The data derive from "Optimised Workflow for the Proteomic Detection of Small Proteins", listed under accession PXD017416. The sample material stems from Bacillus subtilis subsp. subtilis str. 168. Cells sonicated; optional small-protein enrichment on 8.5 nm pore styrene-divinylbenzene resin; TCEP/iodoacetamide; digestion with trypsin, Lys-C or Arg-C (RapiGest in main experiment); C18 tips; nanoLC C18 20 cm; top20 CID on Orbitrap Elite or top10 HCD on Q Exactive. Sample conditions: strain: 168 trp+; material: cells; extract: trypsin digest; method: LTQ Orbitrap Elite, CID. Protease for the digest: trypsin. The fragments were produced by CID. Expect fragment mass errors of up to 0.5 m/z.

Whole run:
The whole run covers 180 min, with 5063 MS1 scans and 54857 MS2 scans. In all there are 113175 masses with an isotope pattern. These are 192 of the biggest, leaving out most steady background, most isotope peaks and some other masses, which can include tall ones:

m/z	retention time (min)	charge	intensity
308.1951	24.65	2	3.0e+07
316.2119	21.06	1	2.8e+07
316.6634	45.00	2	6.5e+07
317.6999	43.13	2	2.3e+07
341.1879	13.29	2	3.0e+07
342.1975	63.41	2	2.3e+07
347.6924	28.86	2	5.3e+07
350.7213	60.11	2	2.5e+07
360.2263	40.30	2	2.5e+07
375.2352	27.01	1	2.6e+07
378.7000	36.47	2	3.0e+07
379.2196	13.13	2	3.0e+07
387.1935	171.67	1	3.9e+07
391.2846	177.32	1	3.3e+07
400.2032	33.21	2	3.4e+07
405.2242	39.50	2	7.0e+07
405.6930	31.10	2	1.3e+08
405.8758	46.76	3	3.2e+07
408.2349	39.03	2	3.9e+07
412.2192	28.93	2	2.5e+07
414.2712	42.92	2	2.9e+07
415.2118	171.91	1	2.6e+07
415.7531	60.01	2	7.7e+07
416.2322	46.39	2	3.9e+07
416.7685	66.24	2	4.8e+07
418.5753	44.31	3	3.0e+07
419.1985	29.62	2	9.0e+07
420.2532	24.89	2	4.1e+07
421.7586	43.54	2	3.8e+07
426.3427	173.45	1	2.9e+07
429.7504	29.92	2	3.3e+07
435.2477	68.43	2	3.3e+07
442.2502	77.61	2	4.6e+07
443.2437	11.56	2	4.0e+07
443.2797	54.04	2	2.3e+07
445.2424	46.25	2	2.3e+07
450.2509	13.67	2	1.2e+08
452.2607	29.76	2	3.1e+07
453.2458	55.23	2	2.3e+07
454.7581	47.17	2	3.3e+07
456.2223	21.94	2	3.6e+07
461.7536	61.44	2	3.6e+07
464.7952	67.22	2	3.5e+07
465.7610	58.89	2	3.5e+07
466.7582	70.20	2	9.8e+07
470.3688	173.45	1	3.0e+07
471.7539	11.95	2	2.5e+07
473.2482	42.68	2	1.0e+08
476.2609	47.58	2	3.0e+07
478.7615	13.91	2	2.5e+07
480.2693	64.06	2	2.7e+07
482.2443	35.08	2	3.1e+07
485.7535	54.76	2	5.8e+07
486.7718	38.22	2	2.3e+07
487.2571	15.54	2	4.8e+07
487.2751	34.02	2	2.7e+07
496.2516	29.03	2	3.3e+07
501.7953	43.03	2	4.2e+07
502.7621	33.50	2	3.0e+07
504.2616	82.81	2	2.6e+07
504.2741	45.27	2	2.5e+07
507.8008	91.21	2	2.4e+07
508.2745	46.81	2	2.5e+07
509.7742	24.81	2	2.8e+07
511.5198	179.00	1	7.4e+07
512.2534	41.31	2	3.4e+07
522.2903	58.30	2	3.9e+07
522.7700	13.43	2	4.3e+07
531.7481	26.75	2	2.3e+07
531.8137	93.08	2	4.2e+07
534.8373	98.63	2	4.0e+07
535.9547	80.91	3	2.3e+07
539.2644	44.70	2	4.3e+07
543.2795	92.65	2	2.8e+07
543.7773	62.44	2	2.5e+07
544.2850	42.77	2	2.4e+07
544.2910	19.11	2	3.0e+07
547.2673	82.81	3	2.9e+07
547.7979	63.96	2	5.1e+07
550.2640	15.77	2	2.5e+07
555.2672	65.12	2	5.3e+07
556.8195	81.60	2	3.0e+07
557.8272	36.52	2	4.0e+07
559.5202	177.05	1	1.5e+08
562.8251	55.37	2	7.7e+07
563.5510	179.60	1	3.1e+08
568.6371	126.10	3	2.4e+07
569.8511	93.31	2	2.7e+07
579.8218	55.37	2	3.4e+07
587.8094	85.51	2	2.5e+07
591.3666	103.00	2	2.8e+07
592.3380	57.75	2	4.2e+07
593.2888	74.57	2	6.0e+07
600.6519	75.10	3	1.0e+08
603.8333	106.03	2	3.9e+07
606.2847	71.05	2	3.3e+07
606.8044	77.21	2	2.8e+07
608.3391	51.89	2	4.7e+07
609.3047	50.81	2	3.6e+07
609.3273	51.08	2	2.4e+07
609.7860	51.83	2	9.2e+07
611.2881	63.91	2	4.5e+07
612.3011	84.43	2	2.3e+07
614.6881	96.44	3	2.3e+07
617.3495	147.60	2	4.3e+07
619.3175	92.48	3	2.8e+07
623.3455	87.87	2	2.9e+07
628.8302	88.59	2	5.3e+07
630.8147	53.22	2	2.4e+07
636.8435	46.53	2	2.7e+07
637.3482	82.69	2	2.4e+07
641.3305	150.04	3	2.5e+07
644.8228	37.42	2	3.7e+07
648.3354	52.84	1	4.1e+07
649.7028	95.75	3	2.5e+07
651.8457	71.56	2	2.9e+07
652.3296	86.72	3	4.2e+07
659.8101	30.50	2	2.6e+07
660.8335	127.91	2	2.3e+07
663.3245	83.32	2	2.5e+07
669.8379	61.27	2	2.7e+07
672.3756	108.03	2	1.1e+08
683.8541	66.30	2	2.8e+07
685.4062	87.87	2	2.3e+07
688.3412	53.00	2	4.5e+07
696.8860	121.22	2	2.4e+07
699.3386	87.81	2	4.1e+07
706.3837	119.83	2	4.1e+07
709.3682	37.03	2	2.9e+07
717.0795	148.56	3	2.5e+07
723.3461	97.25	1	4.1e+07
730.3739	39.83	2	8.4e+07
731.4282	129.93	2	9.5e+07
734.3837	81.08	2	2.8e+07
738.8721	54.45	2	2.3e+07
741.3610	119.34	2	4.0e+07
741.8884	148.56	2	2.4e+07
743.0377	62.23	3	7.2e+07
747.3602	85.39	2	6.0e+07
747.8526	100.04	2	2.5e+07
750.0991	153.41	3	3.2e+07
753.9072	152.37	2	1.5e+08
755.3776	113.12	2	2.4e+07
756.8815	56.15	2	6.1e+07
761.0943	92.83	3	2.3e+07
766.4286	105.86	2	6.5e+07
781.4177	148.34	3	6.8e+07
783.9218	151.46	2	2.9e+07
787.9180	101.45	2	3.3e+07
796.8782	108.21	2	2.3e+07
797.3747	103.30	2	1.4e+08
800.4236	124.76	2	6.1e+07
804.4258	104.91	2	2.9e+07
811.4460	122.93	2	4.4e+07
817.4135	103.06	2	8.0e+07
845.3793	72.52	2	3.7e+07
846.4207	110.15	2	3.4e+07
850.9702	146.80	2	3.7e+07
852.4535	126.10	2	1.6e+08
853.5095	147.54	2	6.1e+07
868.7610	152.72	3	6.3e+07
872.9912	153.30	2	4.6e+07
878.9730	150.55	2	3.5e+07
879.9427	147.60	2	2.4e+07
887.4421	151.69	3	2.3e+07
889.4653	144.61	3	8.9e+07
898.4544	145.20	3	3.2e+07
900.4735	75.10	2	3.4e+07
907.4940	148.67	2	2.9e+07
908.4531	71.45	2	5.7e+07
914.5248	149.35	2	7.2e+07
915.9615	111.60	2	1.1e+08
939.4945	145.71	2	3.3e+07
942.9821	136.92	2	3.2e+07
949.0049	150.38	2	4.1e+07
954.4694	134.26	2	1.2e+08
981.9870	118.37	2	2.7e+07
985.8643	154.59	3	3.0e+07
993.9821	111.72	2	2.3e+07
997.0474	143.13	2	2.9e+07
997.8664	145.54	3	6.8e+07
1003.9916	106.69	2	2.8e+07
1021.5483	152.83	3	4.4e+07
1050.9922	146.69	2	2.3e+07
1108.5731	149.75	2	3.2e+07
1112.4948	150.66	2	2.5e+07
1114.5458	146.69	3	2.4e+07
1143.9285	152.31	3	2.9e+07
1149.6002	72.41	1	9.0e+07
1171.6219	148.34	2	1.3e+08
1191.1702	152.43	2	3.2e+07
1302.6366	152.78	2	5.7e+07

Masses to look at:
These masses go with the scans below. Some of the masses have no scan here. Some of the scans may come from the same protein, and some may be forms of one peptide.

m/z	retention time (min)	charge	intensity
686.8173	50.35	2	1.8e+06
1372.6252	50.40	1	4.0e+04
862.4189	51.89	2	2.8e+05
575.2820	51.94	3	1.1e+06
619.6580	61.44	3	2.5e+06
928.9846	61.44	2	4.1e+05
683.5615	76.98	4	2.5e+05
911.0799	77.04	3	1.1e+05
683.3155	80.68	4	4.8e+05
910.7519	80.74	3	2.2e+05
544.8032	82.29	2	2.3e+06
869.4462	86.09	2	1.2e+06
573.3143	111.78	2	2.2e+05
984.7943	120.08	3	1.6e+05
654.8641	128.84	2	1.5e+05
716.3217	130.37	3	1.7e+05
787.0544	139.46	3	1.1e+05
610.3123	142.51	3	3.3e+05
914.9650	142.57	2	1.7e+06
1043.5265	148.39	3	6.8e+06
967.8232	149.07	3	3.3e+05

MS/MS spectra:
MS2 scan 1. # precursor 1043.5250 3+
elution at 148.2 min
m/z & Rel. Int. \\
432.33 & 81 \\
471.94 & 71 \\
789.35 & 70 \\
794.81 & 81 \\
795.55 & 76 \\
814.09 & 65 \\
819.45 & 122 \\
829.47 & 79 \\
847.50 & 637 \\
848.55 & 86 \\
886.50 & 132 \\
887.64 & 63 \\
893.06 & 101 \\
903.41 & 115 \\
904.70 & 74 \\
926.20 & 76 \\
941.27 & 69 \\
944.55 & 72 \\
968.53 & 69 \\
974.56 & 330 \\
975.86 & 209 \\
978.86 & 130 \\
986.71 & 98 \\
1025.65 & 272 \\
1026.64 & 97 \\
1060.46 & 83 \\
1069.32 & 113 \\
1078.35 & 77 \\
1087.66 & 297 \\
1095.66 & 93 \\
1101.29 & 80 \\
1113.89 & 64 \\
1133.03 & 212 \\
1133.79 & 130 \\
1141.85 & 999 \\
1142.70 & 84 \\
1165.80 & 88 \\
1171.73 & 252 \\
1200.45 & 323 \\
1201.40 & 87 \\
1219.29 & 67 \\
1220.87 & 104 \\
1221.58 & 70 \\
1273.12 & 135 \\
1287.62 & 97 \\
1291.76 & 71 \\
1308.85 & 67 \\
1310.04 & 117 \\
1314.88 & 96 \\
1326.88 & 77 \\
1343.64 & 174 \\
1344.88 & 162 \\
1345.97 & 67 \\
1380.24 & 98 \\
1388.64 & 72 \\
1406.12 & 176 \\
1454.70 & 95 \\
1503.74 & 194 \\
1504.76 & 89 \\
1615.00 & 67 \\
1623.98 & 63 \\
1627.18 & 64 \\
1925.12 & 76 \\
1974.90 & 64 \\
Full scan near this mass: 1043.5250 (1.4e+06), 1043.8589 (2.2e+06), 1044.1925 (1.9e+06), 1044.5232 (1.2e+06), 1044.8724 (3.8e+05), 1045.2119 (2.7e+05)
Annotation:
  432.33 y4
  789.35 y7
  819.45 a8
  829.47 b8-H2O
  847.50 b8
  848.55 b8 iso1
  886.50 y8-NH3
  887.64 y8-NH3 iso1
  893.06 b16²⁺
  903.41 y8
  944.55 b9
  974.56 y9
  986.71 y18²⁺
  1025.65 b10-H2O
  1026.64 b10-H2O iso1
  1069.32 b20-H2O²⁺
  1078.35 b20²⁺
  1087.66 y10
  1113.89 b21²⁺
  1141.85 y21²⁺
  1287.62 y12
  1343.64 b12
  1406.12 b26²⁺
  1503.74 b13
  1504.76 b13 iso1
Interpretation: GLAYVDEVPVNWC[Carbamidomethyl]PALGTVLANEEVIDGK
Confidence in the match: good, 90%
From: Leucine--tRNA ligase (leuS, P36430)

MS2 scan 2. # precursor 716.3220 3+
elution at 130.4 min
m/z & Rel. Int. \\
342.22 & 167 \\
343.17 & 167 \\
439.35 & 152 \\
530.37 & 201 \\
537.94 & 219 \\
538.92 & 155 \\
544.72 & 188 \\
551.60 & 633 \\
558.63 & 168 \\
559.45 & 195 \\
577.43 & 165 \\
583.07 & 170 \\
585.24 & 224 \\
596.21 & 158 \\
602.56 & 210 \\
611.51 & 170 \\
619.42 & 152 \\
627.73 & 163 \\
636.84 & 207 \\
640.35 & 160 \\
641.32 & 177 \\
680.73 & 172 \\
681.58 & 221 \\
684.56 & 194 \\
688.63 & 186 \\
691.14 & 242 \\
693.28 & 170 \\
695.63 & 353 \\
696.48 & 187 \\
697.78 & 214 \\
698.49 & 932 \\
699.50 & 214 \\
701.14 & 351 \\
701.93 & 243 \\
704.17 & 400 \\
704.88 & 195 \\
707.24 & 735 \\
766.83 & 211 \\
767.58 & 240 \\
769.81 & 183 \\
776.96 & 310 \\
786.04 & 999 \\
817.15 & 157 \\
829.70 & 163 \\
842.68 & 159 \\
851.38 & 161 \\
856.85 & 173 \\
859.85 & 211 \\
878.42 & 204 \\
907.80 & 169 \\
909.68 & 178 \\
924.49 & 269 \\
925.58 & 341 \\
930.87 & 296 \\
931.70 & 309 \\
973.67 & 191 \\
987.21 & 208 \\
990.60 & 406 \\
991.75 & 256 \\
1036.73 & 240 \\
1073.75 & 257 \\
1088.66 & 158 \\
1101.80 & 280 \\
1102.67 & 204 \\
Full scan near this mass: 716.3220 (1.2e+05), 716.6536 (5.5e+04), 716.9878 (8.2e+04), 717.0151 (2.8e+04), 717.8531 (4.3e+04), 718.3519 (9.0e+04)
Annotation:
  530.37 b9²⁺
  544.72 y8²⁺
  577.43 b5
  602.56 b11²⁺
  786.04 y12²⁺
  851.38 y13²⁺
  856.85 b14²⁺
  987.21 b16²⁺
Interpretation: ETNTMPQWAGSC[Carbamidomethyl]WYFLR
Confidence in the match: tentative, 60%
From: Leucine--tRNA ligase (leuS, P36430), if the peptide is right

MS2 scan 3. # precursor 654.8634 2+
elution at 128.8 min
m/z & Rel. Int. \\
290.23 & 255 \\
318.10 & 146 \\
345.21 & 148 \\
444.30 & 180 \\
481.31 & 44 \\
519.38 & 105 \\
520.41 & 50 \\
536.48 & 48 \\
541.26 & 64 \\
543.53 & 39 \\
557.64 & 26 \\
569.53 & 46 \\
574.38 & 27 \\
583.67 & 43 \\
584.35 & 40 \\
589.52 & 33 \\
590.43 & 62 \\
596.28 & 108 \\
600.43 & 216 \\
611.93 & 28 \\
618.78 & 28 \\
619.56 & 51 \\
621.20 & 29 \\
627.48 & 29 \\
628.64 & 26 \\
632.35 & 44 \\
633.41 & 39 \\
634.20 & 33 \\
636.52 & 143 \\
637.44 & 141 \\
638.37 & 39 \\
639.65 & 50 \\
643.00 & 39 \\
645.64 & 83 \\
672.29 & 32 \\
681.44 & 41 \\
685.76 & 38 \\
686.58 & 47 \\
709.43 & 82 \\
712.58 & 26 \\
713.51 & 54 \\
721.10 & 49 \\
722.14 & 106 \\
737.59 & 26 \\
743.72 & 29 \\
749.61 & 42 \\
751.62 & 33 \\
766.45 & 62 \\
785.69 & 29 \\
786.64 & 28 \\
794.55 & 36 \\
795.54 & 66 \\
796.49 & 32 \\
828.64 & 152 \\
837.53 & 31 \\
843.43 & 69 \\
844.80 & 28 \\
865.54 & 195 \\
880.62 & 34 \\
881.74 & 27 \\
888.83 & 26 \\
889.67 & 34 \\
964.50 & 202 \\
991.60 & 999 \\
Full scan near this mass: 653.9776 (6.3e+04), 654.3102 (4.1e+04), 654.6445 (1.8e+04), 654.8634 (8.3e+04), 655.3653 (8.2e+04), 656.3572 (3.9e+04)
Annotation:
  290.23 a2
  318.10 b2
  345.21 y3
  444.30 y4
  481.31 b3
  596.28 b4
  600.43 y6
  681.44 a5
  709.43 b5
  713.51 y7
  766.45 b6
  828.64 y8
  837.53 a7
  865.54 b7
  964.50 b8
  991.60 y9
Interpretation: [Carbamidomethyl]-FLYDIGVVPTK
Confidence in the match: fair, 75%
From: Leucine--tRNA ligase (leuS, P36430), if the peptide is right

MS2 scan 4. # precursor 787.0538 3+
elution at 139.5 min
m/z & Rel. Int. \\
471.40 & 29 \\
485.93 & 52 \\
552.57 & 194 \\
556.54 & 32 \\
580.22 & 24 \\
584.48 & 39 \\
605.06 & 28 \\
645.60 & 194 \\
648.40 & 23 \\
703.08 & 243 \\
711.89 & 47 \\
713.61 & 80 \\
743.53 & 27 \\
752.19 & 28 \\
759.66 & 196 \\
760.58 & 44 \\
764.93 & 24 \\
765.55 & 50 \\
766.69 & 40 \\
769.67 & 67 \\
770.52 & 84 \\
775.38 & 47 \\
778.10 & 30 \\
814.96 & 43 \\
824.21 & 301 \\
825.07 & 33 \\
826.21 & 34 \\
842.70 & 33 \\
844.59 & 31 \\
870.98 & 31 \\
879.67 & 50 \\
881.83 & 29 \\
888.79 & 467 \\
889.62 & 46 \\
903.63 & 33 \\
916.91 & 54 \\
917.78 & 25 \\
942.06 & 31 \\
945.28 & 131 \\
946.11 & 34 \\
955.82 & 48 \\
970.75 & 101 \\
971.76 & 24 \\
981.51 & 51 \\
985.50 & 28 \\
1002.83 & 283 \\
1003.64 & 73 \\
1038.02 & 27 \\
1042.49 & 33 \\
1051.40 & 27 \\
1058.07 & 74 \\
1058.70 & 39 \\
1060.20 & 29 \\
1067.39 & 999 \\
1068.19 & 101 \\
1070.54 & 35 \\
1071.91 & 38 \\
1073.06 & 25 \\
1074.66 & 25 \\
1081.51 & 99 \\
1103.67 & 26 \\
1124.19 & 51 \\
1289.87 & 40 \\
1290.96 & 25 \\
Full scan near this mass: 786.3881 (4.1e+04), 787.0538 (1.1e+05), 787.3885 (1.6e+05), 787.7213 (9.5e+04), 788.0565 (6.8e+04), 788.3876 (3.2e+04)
Annotation:
  552.57 y9²⁺
  645.60 y10²⁺
  703.08 y11²⁺
  759.66 y12²⁺
  824.21 y13²⁺
  888.79 y14²⁺
  945.28 y15²⁺
  1002.83 y16²⁺
  1067.39 y17²⁺
  1070.54 b9
  1103.67 y9
Interpretation: LLEDLEELDWPESIKDMQR
Confidence in the match: firm, 99%
From: Leucine--tRNA ligase (leuS, P36430)

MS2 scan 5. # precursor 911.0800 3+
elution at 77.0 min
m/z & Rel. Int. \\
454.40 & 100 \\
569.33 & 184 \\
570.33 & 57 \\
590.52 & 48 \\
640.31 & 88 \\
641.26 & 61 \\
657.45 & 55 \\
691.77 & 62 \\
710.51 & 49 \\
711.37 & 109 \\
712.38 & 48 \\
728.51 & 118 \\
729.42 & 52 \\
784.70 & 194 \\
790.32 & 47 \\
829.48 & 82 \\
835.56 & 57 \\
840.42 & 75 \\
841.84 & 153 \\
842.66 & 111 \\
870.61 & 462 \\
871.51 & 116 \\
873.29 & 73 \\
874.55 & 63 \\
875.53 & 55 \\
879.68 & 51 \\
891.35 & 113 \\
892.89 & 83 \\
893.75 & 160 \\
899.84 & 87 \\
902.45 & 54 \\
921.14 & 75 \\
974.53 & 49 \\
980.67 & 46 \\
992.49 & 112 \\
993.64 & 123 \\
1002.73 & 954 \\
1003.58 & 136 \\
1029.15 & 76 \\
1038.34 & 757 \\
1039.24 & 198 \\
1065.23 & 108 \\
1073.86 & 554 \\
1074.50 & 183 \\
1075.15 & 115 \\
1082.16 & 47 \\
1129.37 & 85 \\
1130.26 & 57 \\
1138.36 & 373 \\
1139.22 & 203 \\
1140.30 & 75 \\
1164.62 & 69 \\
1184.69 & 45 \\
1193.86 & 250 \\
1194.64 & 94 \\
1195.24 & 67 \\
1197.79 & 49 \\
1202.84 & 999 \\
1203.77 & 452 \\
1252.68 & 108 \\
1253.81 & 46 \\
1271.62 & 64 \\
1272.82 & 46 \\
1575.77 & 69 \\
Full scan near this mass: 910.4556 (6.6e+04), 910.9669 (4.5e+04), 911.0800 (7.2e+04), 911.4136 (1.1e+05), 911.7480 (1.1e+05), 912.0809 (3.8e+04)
Annotation:
  454.40 y4
  569.33 y5
  570.33 y5 iso1
  640.31 b7-NH3
  657.45 b7
  711.37 b8-NH3
  712.38 b8-NH3 iso1
  728.51 b8
  729.42 b8 iso1
  784.70 y14²⁺
  829.48 y7
  841.84 y15²⁺ or b17-H2O²⁺
  870.61 y16²⁺
  891.35 b9
  921.14 y17²⁺
  974.53 b10-H2O
  992.49 b10
  993.64 y18-H2O²⁺
  1002.73 y18²⁺
  1029.15 y19-H2O²⁺
  1038.34 y19²⁺
  1073.86 y20²⁺
  1082.16 b21²⁺
  1138.36 y21²⁺
  1164.62 b12
  1193.86 y22-H2O²⁺
  1202.84 y22²⁺
Interpretation: GGNVEEAAYTGDGEHVNSDFLN[Deamidated]GLHK
Confidence in the match: good, 95%
From: Leucine--tRNA ligase (leuS, P36430)

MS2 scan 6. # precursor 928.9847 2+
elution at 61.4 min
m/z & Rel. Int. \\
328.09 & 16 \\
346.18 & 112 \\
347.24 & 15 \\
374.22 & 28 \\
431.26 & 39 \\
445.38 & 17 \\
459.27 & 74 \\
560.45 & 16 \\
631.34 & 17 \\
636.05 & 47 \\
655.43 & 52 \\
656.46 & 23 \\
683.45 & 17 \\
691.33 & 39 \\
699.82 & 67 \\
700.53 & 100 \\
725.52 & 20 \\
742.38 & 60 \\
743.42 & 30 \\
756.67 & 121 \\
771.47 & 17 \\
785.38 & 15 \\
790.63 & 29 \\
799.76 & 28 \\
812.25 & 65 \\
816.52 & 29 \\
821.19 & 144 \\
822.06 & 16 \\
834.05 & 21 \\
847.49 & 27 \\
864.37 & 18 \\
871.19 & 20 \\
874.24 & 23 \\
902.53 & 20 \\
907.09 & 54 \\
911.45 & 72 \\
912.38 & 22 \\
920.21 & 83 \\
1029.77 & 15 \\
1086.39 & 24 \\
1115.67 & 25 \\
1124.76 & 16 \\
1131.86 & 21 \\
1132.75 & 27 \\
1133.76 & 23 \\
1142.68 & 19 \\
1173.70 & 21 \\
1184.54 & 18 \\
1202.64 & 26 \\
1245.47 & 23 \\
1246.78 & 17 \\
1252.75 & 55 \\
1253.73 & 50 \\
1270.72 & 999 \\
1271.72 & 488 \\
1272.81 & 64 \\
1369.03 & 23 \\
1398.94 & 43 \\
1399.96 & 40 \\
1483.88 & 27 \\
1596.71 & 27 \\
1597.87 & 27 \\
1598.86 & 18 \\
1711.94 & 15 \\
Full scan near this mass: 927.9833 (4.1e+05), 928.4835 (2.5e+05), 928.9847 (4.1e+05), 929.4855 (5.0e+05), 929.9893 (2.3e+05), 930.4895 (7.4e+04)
Annotation:
  346.18 b3
  374.22 y3
  431.26 a4
  445.38 y4
  459.27 b4
  636.05 y13²⁺
  655.43 y6
  725.52 y7-NH3
  756.67 y15²⁺
  771.47 b7
  821.19 y16²⁺
  920.21 precursor-H2O²⁺
  1115.67 b11
  1173.70 y12
  1202.64 b12
  1252.75 y13-H2O
  1270.72 y13
  1271.72 y13 iso1
  1398.94 y14
  1399.96 y14 iso1
  1483.88 b15
  1597.87 b16
  1598.86 b16 iso1
Interpretation: TDEIKPSGTGESPLANIK
Confidence in the match: firm, 99%
From: Leucine--tRNA ligase (leuS, P36430)

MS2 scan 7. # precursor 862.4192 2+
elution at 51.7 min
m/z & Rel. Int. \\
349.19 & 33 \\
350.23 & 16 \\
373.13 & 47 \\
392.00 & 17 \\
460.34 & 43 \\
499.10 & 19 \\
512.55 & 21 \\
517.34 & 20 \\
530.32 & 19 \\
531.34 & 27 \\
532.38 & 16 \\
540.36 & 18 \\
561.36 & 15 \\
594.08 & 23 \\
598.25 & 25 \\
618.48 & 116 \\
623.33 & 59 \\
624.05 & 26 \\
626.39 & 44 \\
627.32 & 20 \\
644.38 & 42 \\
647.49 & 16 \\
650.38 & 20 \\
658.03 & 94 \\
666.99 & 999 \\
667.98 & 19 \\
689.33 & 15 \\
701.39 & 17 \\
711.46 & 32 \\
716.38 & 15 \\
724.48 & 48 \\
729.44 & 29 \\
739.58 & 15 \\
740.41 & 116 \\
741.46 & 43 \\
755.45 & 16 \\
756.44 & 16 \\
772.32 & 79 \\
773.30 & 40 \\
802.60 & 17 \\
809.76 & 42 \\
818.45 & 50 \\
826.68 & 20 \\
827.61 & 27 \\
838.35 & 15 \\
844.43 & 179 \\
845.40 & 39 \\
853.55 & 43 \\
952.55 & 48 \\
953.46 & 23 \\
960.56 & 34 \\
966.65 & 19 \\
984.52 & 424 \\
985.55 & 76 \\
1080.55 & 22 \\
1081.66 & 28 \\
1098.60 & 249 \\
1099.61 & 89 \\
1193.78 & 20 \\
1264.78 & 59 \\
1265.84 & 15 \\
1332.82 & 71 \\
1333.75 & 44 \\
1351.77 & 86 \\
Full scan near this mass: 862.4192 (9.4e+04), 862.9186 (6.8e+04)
Annotation:
  373.13 y3
  460.34 y4
  531.34 y5
  598.25 a5
  618.48 y11²⁺
  644.38 y6
  658.03 y12-H2O²⁺
  666.99 y12²⁺
  724.48 y13²⁺
  740.41 b6
  741.46 b6 iso1
  853.55 precursor-H2O²⁺
  952.55 b8
  953.46 b8 iso1
  984.52 y9
  985.55 y9 iso1
  1081.66 y10-NH3
  1098.60 y10
  1099.61 y10 iso1
  1264.78 b11
  1265.84 b11 iso1
  1332.82 y12
  1351.77 b12
Interpretation: YIDPHNPDQLASPEK
Confidence in the match: firm, 99%
From: Leucine--tRNA ligase (leuS, P36430)

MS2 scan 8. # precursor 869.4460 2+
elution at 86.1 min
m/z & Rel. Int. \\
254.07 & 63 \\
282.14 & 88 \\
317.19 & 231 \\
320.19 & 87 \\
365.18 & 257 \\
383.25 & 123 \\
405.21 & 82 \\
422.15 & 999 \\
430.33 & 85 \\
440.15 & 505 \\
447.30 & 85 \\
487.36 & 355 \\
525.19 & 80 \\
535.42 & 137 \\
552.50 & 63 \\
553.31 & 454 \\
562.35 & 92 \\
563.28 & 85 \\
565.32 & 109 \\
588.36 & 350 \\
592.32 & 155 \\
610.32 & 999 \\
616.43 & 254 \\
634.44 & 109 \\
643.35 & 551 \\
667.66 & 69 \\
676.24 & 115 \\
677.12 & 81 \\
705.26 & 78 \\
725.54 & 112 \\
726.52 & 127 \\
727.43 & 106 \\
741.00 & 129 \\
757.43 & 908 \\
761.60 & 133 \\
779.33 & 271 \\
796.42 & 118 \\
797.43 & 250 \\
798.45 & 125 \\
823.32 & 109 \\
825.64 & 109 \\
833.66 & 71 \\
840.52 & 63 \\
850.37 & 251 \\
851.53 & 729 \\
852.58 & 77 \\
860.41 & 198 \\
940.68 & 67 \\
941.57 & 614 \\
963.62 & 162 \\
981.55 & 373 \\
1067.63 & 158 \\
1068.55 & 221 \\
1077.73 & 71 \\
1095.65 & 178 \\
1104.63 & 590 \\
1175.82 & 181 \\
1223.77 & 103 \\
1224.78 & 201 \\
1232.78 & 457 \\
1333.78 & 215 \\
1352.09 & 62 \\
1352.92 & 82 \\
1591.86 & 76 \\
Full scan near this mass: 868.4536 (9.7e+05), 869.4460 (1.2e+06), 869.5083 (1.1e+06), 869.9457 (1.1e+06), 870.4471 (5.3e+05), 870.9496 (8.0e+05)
Annotation:
  405.21 b4
  430.33 y4-NH3
  447.30 y4
  535.42 a6
  588.36 y11²⁺
  616.43 b7-H2O
  634.44 b7
  643.35 y6
  667.66 y13²⁺
  741.00 y14²⁺
  757.43 y7
  797.43 b8
  798.45 b8 iso1
  840.52 a9
  860.41 precursor-H2O²⁺
  941.57 y9
  963.62 b10-H2O
  981.55 b10
  1067.63 a11
  1077.73 b11-H2O
  1095.65 b11
  1104.63 y10
  1232.78 y12
  1333.78 y13
  1591.86 b16
Interpretation: TGVFTGAYAINPVNGEK
Confidence in the match: firm, 99%
From: Leucine--tRNA ligase (leuS, P36430)

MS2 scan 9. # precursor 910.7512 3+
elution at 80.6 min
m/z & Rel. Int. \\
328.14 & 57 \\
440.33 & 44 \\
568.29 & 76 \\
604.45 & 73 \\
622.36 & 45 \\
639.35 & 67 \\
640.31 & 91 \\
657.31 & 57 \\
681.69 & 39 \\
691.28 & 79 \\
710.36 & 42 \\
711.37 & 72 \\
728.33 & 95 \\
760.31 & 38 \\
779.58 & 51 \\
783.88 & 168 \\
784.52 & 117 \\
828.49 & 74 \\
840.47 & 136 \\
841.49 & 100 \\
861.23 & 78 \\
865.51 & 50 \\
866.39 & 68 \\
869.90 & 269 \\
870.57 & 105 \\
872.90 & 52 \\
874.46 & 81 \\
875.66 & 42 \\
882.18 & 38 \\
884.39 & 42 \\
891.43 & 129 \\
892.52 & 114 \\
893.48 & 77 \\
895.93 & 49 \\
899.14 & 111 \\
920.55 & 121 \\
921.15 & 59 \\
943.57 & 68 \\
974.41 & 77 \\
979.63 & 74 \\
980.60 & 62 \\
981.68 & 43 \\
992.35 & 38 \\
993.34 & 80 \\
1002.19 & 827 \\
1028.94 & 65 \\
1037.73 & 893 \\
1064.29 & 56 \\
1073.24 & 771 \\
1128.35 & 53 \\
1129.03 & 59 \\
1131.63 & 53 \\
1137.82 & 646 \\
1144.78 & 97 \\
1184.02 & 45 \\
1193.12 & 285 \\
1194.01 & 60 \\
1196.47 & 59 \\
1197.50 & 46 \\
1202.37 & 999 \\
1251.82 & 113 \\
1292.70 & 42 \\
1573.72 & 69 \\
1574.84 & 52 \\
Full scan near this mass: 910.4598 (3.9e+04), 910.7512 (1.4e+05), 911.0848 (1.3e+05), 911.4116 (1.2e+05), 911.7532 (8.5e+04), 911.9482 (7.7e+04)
Relative to scan 5, this peptide measures about 0.99 Da lighter. Shared peaks include scan 5's b7, b8, b9, b10 and y22²⁺.
Annotation:
  328.14 b4
  622.36 y11²⁺
  639.35 b7-H2O
  640.31 b7-NH3
  657.31 b7
  710.36 b8-H2O
  711.37 b8-NH3
  728.33 b8
  783.88 y14²⁺
  828.49 y7
  869.90 y16²⁺
  874.46 b9-NH3
  875.66 b9-NH3 iso1
  891.43 b9
  920.55 y17²⁺
  943.57 y8
  974.41 b10-H2O
  992.35 b10
  1002.19 y18²⁺
  1037.73 y19²⁺
  1073.24 y20²⁺
  1137.82 y21²⁺
  1144.78 y10
  1193.12 y22-H2O²⁺
  1202.37 y22²⁺
  1251.82 y23²⁺
  1292.70 b25²⁺
Interpretation: GGNVEEAAYTGDGEHVNSDFLNGLHK
Confidence in the match: firm, 99%
From: Leucine--tRNA ligase (leuS, P36430)

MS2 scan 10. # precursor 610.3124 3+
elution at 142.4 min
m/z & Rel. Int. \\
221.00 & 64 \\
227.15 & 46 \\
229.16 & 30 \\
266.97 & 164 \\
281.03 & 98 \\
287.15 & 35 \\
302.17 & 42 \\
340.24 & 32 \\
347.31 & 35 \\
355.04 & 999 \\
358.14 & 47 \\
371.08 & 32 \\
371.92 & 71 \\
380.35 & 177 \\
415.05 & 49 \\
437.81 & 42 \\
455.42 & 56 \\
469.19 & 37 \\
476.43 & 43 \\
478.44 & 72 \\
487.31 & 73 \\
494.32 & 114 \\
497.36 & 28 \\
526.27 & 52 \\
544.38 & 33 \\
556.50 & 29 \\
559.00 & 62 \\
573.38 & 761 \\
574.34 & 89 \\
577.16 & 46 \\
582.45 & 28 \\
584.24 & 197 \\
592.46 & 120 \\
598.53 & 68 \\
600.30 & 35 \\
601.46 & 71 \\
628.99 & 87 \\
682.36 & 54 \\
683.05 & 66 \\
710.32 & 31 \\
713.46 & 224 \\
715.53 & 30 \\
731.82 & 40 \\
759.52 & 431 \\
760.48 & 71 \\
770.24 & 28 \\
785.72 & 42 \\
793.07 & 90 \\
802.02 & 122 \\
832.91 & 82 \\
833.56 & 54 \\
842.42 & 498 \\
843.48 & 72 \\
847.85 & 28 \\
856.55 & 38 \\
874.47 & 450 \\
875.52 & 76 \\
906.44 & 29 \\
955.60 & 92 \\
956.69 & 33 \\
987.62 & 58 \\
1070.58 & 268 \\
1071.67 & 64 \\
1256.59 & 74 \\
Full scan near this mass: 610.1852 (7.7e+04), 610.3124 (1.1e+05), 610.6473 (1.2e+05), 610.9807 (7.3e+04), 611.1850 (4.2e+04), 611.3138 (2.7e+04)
Against scan 4, this peptide measures about 530.22 Da lighter. Recurring here: scan 4's b9. Moved by the same mass, divided by the ion's charge: that scan's y9 to 573.38 (y5 here), y10²⁺ to 380.35 (y6²⁺ here), y11²⁺ to 437.81 (y7²⁺ here), y12²⁺ to 494.32 (y8²⁺ here), y13²⁺ to 559.00 (y9²⁺ here).
Annotation:
  227.15 b2
  347.31 y3
  380.35 y6²⁺
  437.81 y7²⁺
  476.43 y4
  478.44 b8²⁺
  494.32 y8²⁺
  559.00 y9²⁺
  573.38 y5
  574.34 y5 iso1
  584.24 b5
  628.99 b10²⁺
  713.46 b6
  759.52 y6
  760.48 y6 iso1
  793.07 y13-H2O²⁺
  802.02 y13²⁺
  832.91 b14-H2O²⁺
  842.42 b7
  843.48 b7 iso1
  874.47 y7
  875.52 y7 iso1
  955.60 b8
  956.69 b8 iso1
  987.62 y8
  1070.58 b9
  1071.67 b9 iso1
  1256.59 b10
Interpretation: LLEDLEELDWPESIK
Confidence in the match: firm, 99%
From: Leucine--tRNA ligase (leuS, P36430)

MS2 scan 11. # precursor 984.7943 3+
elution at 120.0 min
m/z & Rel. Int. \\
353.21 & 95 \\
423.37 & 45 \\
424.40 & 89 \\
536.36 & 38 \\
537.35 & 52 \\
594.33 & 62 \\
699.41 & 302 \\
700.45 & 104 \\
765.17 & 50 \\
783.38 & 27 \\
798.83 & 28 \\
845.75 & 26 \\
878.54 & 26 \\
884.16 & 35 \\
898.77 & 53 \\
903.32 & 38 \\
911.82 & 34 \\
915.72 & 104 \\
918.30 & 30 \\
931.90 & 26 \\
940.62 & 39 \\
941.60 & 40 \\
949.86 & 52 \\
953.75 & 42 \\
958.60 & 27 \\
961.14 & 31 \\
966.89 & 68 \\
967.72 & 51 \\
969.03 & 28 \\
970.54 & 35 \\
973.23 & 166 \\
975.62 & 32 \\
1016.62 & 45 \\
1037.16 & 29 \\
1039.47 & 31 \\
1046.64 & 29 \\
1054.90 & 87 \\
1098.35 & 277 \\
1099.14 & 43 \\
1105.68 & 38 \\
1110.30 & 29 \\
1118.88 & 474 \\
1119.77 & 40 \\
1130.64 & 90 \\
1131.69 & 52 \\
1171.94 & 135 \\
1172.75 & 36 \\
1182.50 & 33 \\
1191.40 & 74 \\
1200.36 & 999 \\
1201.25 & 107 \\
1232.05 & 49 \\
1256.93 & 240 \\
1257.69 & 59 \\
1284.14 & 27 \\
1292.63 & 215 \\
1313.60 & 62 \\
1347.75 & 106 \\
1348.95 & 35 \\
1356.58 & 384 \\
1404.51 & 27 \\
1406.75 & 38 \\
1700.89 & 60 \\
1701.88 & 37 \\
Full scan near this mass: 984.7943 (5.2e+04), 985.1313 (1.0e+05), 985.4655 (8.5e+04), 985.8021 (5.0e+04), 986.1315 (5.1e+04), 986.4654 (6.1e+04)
Annotation:
  353.21 b3-NH3
  424.40 b4-NH3
  536.36 b5-H2O
  537.35 b5-NH3
  594.33 b6-NH3
  699.41 y5
  700.45 y5 iso1
  765.17 y12²⁺
  845.75 b8
  915.72 y14²⁺ or y7
  969.03 b16²⁺
  973.23 y15²⁺
  1016.62 y8
  1054.90 y16²⁺
  1098.35 y17²⁺
  1105.68 b10-H2O
  1118.88 b19-H2O²⁺
  1130.64 y9
  1131.69 y9 iso1
  1171.94 y18²⁺
  1200.36 y19²⁺
  1256.93 y20²⁺
  1356.58 y22²⁺
  1406.75 b12-H2O
Interpretation: QIQALGFSYDWDREINTTDPEYYK
Confidence in the match: firm, 99%
From: Leucine--tRNA ligase (leuS, P36430)

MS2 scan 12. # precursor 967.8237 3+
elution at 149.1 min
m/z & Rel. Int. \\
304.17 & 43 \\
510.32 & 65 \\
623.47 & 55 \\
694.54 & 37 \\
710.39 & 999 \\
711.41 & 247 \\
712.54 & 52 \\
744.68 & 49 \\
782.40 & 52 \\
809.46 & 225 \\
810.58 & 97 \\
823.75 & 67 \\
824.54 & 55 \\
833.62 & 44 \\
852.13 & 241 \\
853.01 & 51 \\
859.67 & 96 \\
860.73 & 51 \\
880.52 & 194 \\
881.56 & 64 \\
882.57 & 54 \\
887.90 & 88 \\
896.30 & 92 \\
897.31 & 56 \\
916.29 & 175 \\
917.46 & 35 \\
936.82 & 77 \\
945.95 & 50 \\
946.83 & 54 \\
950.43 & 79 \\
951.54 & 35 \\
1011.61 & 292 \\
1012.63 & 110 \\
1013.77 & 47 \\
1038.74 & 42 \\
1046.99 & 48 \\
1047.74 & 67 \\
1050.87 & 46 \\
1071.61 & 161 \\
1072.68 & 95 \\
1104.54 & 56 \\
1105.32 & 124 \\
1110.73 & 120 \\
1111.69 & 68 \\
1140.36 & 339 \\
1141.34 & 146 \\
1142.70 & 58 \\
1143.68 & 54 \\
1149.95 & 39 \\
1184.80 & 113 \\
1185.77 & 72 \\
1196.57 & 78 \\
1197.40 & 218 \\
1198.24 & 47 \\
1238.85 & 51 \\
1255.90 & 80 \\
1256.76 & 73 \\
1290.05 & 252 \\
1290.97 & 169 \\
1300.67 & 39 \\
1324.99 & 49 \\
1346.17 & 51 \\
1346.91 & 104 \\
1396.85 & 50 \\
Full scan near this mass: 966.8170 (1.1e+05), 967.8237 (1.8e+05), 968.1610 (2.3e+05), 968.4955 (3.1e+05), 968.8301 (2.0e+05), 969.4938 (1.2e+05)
Annotation:
  304.17 y2
  510.32 b4
  623.47 b5
  694.54 b6
  710.39 y6
  711.41 y6 iso1
  744.68 b13-H2O²⁺
  809.46 y7 or b7
  852.13 b16-H2O²⁺
  859.67 y17²⁺
  880.52 y8
  881.56 y8 iso1
  916.29 y18²⁺
  1011.61 y9 or b19²⁺
  1071.61 b9
  1072.68 b9 iso1
  1104.54 y21²⁺
  1110.73 y10
  1111.69 y10 iso1
  1140.36 y22²⁺
  1184.80 b10
  1185.77 b10 iso1
  1255.90 b11
  1256.76 b11 iso1
  1290.05 y24²⁺
  1346.17 y25²⁺
  1396.85 y14
Interpretation: LPIWIADYVLASYGTGAVMAVPGHDER
Confidence in the match: firm, 99%
From: Leucine--tRNA ligase (leuS, P36430)

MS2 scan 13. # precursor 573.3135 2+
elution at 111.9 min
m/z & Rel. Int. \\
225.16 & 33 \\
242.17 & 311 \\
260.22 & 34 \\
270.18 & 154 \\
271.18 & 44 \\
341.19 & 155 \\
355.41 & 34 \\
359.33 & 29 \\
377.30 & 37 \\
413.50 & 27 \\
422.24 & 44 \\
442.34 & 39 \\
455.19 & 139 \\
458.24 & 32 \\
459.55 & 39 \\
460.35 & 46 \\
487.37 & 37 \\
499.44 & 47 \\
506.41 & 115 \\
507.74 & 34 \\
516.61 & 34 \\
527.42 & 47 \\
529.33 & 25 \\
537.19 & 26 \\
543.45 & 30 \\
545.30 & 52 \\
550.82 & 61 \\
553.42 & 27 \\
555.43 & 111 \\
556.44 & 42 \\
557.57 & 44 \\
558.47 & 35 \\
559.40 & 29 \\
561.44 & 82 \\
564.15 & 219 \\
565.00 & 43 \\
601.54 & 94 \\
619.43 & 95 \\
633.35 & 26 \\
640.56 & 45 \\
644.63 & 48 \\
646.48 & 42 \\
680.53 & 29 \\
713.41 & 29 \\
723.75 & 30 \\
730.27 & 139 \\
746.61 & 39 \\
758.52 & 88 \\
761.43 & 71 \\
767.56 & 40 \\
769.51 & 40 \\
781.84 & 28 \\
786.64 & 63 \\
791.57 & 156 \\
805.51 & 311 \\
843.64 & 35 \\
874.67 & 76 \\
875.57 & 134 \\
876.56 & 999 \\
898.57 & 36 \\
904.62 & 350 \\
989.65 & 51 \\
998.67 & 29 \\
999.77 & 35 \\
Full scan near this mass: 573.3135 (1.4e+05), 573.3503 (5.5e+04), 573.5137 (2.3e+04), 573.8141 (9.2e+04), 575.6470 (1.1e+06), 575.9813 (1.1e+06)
Annotation:
  242.17 a2
  270.18 b2
  341.19 b3
  359.33 y3-H2O
  377.30 y3
  499.44 a4
  506.41 y4
  527.42 b4
  619.43 y5
  640.56 b5
  769.51 b6
  805.51 y6
  876.56 y7
  898.57 b7
  989.65 y8
Interpretation: [Carbamidomethyl]-VIAWLEETK
Confidence in the match: good, 90%
From: Leucine--tRNA ligase (leuS, P36430)

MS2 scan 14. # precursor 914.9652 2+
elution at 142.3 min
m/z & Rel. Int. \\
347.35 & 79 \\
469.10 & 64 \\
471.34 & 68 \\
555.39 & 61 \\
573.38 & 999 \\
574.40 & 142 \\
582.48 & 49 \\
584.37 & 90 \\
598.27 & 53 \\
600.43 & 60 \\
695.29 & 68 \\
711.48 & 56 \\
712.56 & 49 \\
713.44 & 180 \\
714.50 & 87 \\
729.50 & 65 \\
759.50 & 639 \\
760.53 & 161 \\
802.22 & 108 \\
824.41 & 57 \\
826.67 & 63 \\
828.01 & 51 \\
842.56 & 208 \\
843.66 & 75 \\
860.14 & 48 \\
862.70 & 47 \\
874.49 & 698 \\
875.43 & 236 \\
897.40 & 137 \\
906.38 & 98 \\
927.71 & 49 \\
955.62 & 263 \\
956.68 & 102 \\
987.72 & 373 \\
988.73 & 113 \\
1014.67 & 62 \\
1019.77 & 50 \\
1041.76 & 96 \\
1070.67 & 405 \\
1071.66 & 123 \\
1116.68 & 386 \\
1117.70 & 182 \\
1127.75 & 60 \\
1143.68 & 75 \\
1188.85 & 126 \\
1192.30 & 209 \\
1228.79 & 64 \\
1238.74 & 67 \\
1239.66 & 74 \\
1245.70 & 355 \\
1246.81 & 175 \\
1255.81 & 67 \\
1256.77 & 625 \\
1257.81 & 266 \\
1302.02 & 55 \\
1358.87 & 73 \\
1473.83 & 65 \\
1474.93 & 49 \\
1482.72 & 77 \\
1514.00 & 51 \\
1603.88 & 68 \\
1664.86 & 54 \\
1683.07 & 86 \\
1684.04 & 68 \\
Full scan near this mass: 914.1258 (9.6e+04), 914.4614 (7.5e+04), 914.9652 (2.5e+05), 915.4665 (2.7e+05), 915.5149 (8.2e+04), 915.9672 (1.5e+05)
Same neutral mass as scan 10, at another charge and at about the same time. Shared peaks include that scan's b9, b10, y3, y5, y6, y7, y8 and y13²⁺.
Annotation:
  347.35 y3
  471.34 b4
  555.39 y5-H2O
  573.38 y5
  574.40 y5 iso1
  584.37 b5
  713.44 b6
  714.50 b6 iso1
  759.50 y6
  760.53 y6 iso1
  802.22 y13²⁺
  824.41 b7-H2O
  842.56 b7
  843.66 b7 iso1
  874.49 y7
  875.43 y7 iso1
  906.38 precursor-H2O²⁺
  927.71 a8
  955.62 b8
  956.68 b8 iso1
  987.72 y8
  988.73 y8 iso1
  1070.67 b9
  1071.66 b9 iso1
  1116.68 y9
  1117.70 y9 iso1
  1238.74 b10-H2O
  1239.66 b10-NH3
  1245.70 y10
  1246.81 y10 iso1
  1256.77 b10
  1257.81 b10 iso1
  1358.87 y11
  1473.83 y12
  1474.93 y12 iso1
  1482.72 b12
  1664.86 b14-H2O
  1683.07 b14
  1684.04 b14 iso1
Interpretation: LLEDLEELDWPESIK
Confidence in the match: firm, 99%
From: Leucine--tRNA ligase (leuS, P36430)

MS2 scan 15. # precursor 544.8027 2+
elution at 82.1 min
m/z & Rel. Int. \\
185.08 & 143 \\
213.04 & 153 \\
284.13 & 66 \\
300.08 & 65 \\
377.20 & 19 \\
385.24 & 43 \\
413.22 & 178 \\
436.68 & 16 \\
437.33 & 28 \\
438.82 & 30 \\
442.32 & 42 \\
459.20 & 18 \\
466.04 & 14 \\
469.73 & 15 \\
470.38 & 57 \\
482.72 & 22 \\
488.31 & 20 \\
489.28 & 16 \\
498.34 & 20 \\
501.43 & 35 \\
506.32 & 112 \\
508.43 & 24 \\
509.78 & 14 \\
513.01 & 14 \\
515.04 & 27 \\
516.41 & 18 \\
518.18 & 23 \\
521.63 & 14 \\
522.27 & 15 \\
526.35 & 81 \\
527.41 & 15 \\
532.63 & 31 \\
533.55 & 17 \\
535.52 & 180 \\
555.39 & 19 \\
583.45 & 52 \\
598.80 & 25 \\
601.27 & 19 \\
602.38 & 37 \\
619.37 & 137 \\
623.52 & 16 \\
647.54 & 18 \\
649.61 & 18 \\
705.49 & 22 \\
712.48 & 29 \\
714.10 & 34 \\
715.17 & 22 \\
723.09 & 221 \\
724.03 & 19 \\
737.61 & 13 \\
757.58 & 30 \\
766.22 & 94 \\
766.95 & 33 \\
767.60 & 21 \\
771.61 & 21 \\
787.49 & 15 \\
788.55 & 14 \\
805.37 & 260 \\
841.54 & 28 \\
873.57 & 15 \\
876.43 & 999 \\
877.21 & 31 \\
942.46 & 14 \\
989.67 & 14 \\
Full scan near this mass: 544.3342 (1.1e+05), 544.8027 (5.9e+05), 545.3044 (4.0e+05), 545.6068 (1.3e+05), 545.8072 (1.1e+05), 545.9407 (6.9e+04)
Compared with scan 13, this peptide measures about 57.02 Da lighter. The peaks in common include scan 13's y4, y5, y6 and y7. Moved by the same mass: that scan's b2 to 213.04, b3 to 284.13, b4 to 470.38, b5 to 583.45, b6 to 712.48.
Annotation:
  185.08 a2
  213.04 b2
  284.13 b3
  438.82 y7²⁺
  442.32 a4
  470.38 b4
  506.32 y4
  535.52 precursor-H2O²⁺
  583.45 b5
  602.38 y5-NH3
  619.37 y5
  712.48 b6
  805.37 y6
  841.54 b7
  876.43 y7
Interpretation: VIAWLEETK
Confidence in the match: firm, 99%
From: Leucine--tRNA ligase (leuS, P36430)

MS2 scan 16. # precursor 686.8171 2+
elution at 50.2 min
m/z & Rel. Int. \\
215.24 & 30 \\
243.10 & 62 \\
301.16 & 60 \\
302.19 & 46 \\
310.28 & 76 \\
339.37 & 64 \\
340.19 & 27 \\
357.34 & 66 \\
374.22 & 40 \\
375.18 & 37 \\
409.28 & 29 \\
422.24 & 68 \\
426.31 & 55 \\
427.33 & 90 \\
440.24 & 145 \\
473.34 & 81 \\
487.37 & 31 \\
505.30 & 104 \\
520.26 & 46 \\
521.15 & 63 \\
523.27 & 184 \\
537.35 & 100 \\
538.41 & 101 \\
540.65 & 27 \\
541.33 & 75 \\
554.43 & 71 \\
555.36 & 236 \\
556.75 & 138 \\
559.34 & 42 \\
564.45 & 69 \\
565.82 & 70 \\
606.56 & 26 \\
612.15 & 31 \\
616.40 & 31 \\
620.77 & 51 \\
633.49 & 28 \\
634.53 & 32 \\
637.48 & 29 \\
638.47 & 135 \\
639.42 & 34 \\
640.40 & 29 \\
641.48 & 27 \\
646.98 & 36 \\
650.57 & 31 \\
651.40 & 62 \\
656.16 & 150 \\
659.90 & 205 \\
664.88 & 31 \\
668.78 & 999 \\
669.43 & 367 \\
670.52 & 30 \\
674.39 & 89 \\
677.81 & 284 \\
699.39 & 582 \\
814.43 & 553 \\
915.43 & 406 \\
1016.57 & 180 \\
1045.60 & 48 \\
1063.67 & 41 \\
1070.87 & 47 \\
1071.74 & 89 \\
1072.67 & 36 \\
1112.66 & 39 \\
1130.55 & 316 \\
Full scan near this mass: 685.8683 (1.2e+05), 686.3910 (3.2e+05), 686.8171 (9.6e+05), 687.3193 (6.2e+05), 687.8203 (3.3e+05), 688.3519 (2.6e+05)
Compared with scan 11, the neutral mass is about 1579.74 Da lighter. Recurring here: that scan's y5, y8 and y9.
Annotation:
  215.24 a2
  243.10 b2
  310.28 y2
  339.37 b3-H2O
  357.34 b3
  440.24 b4-H2O
  473.34 y3
  541.33 b5-H2O
  559.34 b5
  565.82 y9²⁺
  674.39 b6
  677.81 precursor-H2O²⁺
  699.39 y5
  814.43 y6
  915.43 y7
  1016.57 y8
  1045.60 b9-H2O
  1063.67 b9
  1130.55 y9
Interpretation: EINTTDPEYYK
Confidence in the match: firm, 99%
From: Leucine--tRNA ligase (leuS, P36430)

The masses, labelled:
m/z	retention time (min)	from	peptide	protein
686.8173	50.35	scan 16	EINTTDPEYYK	leuS
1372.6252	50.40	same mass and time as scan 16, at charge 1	EINTTDPEYYK	leuS
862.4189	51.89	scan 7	YIDPHNPDQLASPEK	leuS
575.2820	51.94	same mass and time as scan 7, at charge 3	YIDPHNPDQLASPEK	leuS
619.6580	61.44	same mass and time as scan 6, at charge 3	TDEIKPSGTGESPLANIK	leuS
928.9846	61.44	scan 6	TDEIKPSGTGESPLANIK	leuS
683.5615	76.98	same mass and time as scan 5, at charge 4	GGNVEEAAYTGDGEHVNSDFLN[Deamidated]GLHK	leuS
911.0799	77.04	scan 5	GGNVEEAAYTGDGEHVNSDFLN[Deamidated]GLHK	leuS
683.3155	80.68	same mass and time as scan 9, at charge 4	GGNVEEAAYTGDGEHVNSDFLNGLHK	leuS
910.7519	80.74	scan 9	GGNVEEAAYTGDGEHVNSDFLNGLHK	leuS
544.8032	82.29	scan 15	VIAWLEETK	leuS
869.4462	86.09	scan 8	TGVFTGAYAINPVNGEK	leuS
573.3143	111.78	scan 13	[Carbamidomethyl]-VIAWLEETK	leuS
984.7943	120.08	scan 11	QIQALGFSYDWDREINTTDPEYYK	leuS
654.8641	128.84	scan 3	[Carbamidomethyl]-FLYDIGVVPTK (uncertain)	leuS, if the peptide is right
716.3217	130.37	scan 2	ETNTMPQWAGSC[Carbamidomethyl]WYFLR (uncertain)	leuS, if the peptide is right
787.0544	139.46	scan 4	LLEDLEELDWPESIKDMQR	leuS
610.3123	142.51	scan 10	LLEDLEELDWPESIK	leuS
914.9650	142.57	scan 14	LLEDLEELDWPESIK	leuS
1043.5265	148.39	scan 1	GLAYVDEVPVNWC[Carbamidomethyl]PALGTVLANEEVIDGK	leuS
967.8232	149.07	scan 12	LPIWIADYVLASYGTGAVMAVPGHDER	leuS

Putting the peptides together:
- Scans 1, 4, 5, 6, 7, 8, 9, 10, 11, 12, 13, 14, 15 and 16: 11 peptides of Leucine--tRNA ligase (leuS, P36430). These scans cover residues 110-133, 146-174, 201-219, 301-344, 362-387, 394-402, 452-469 and 503-517 of its 804 residues. Scans 2 and 3 may belong here too.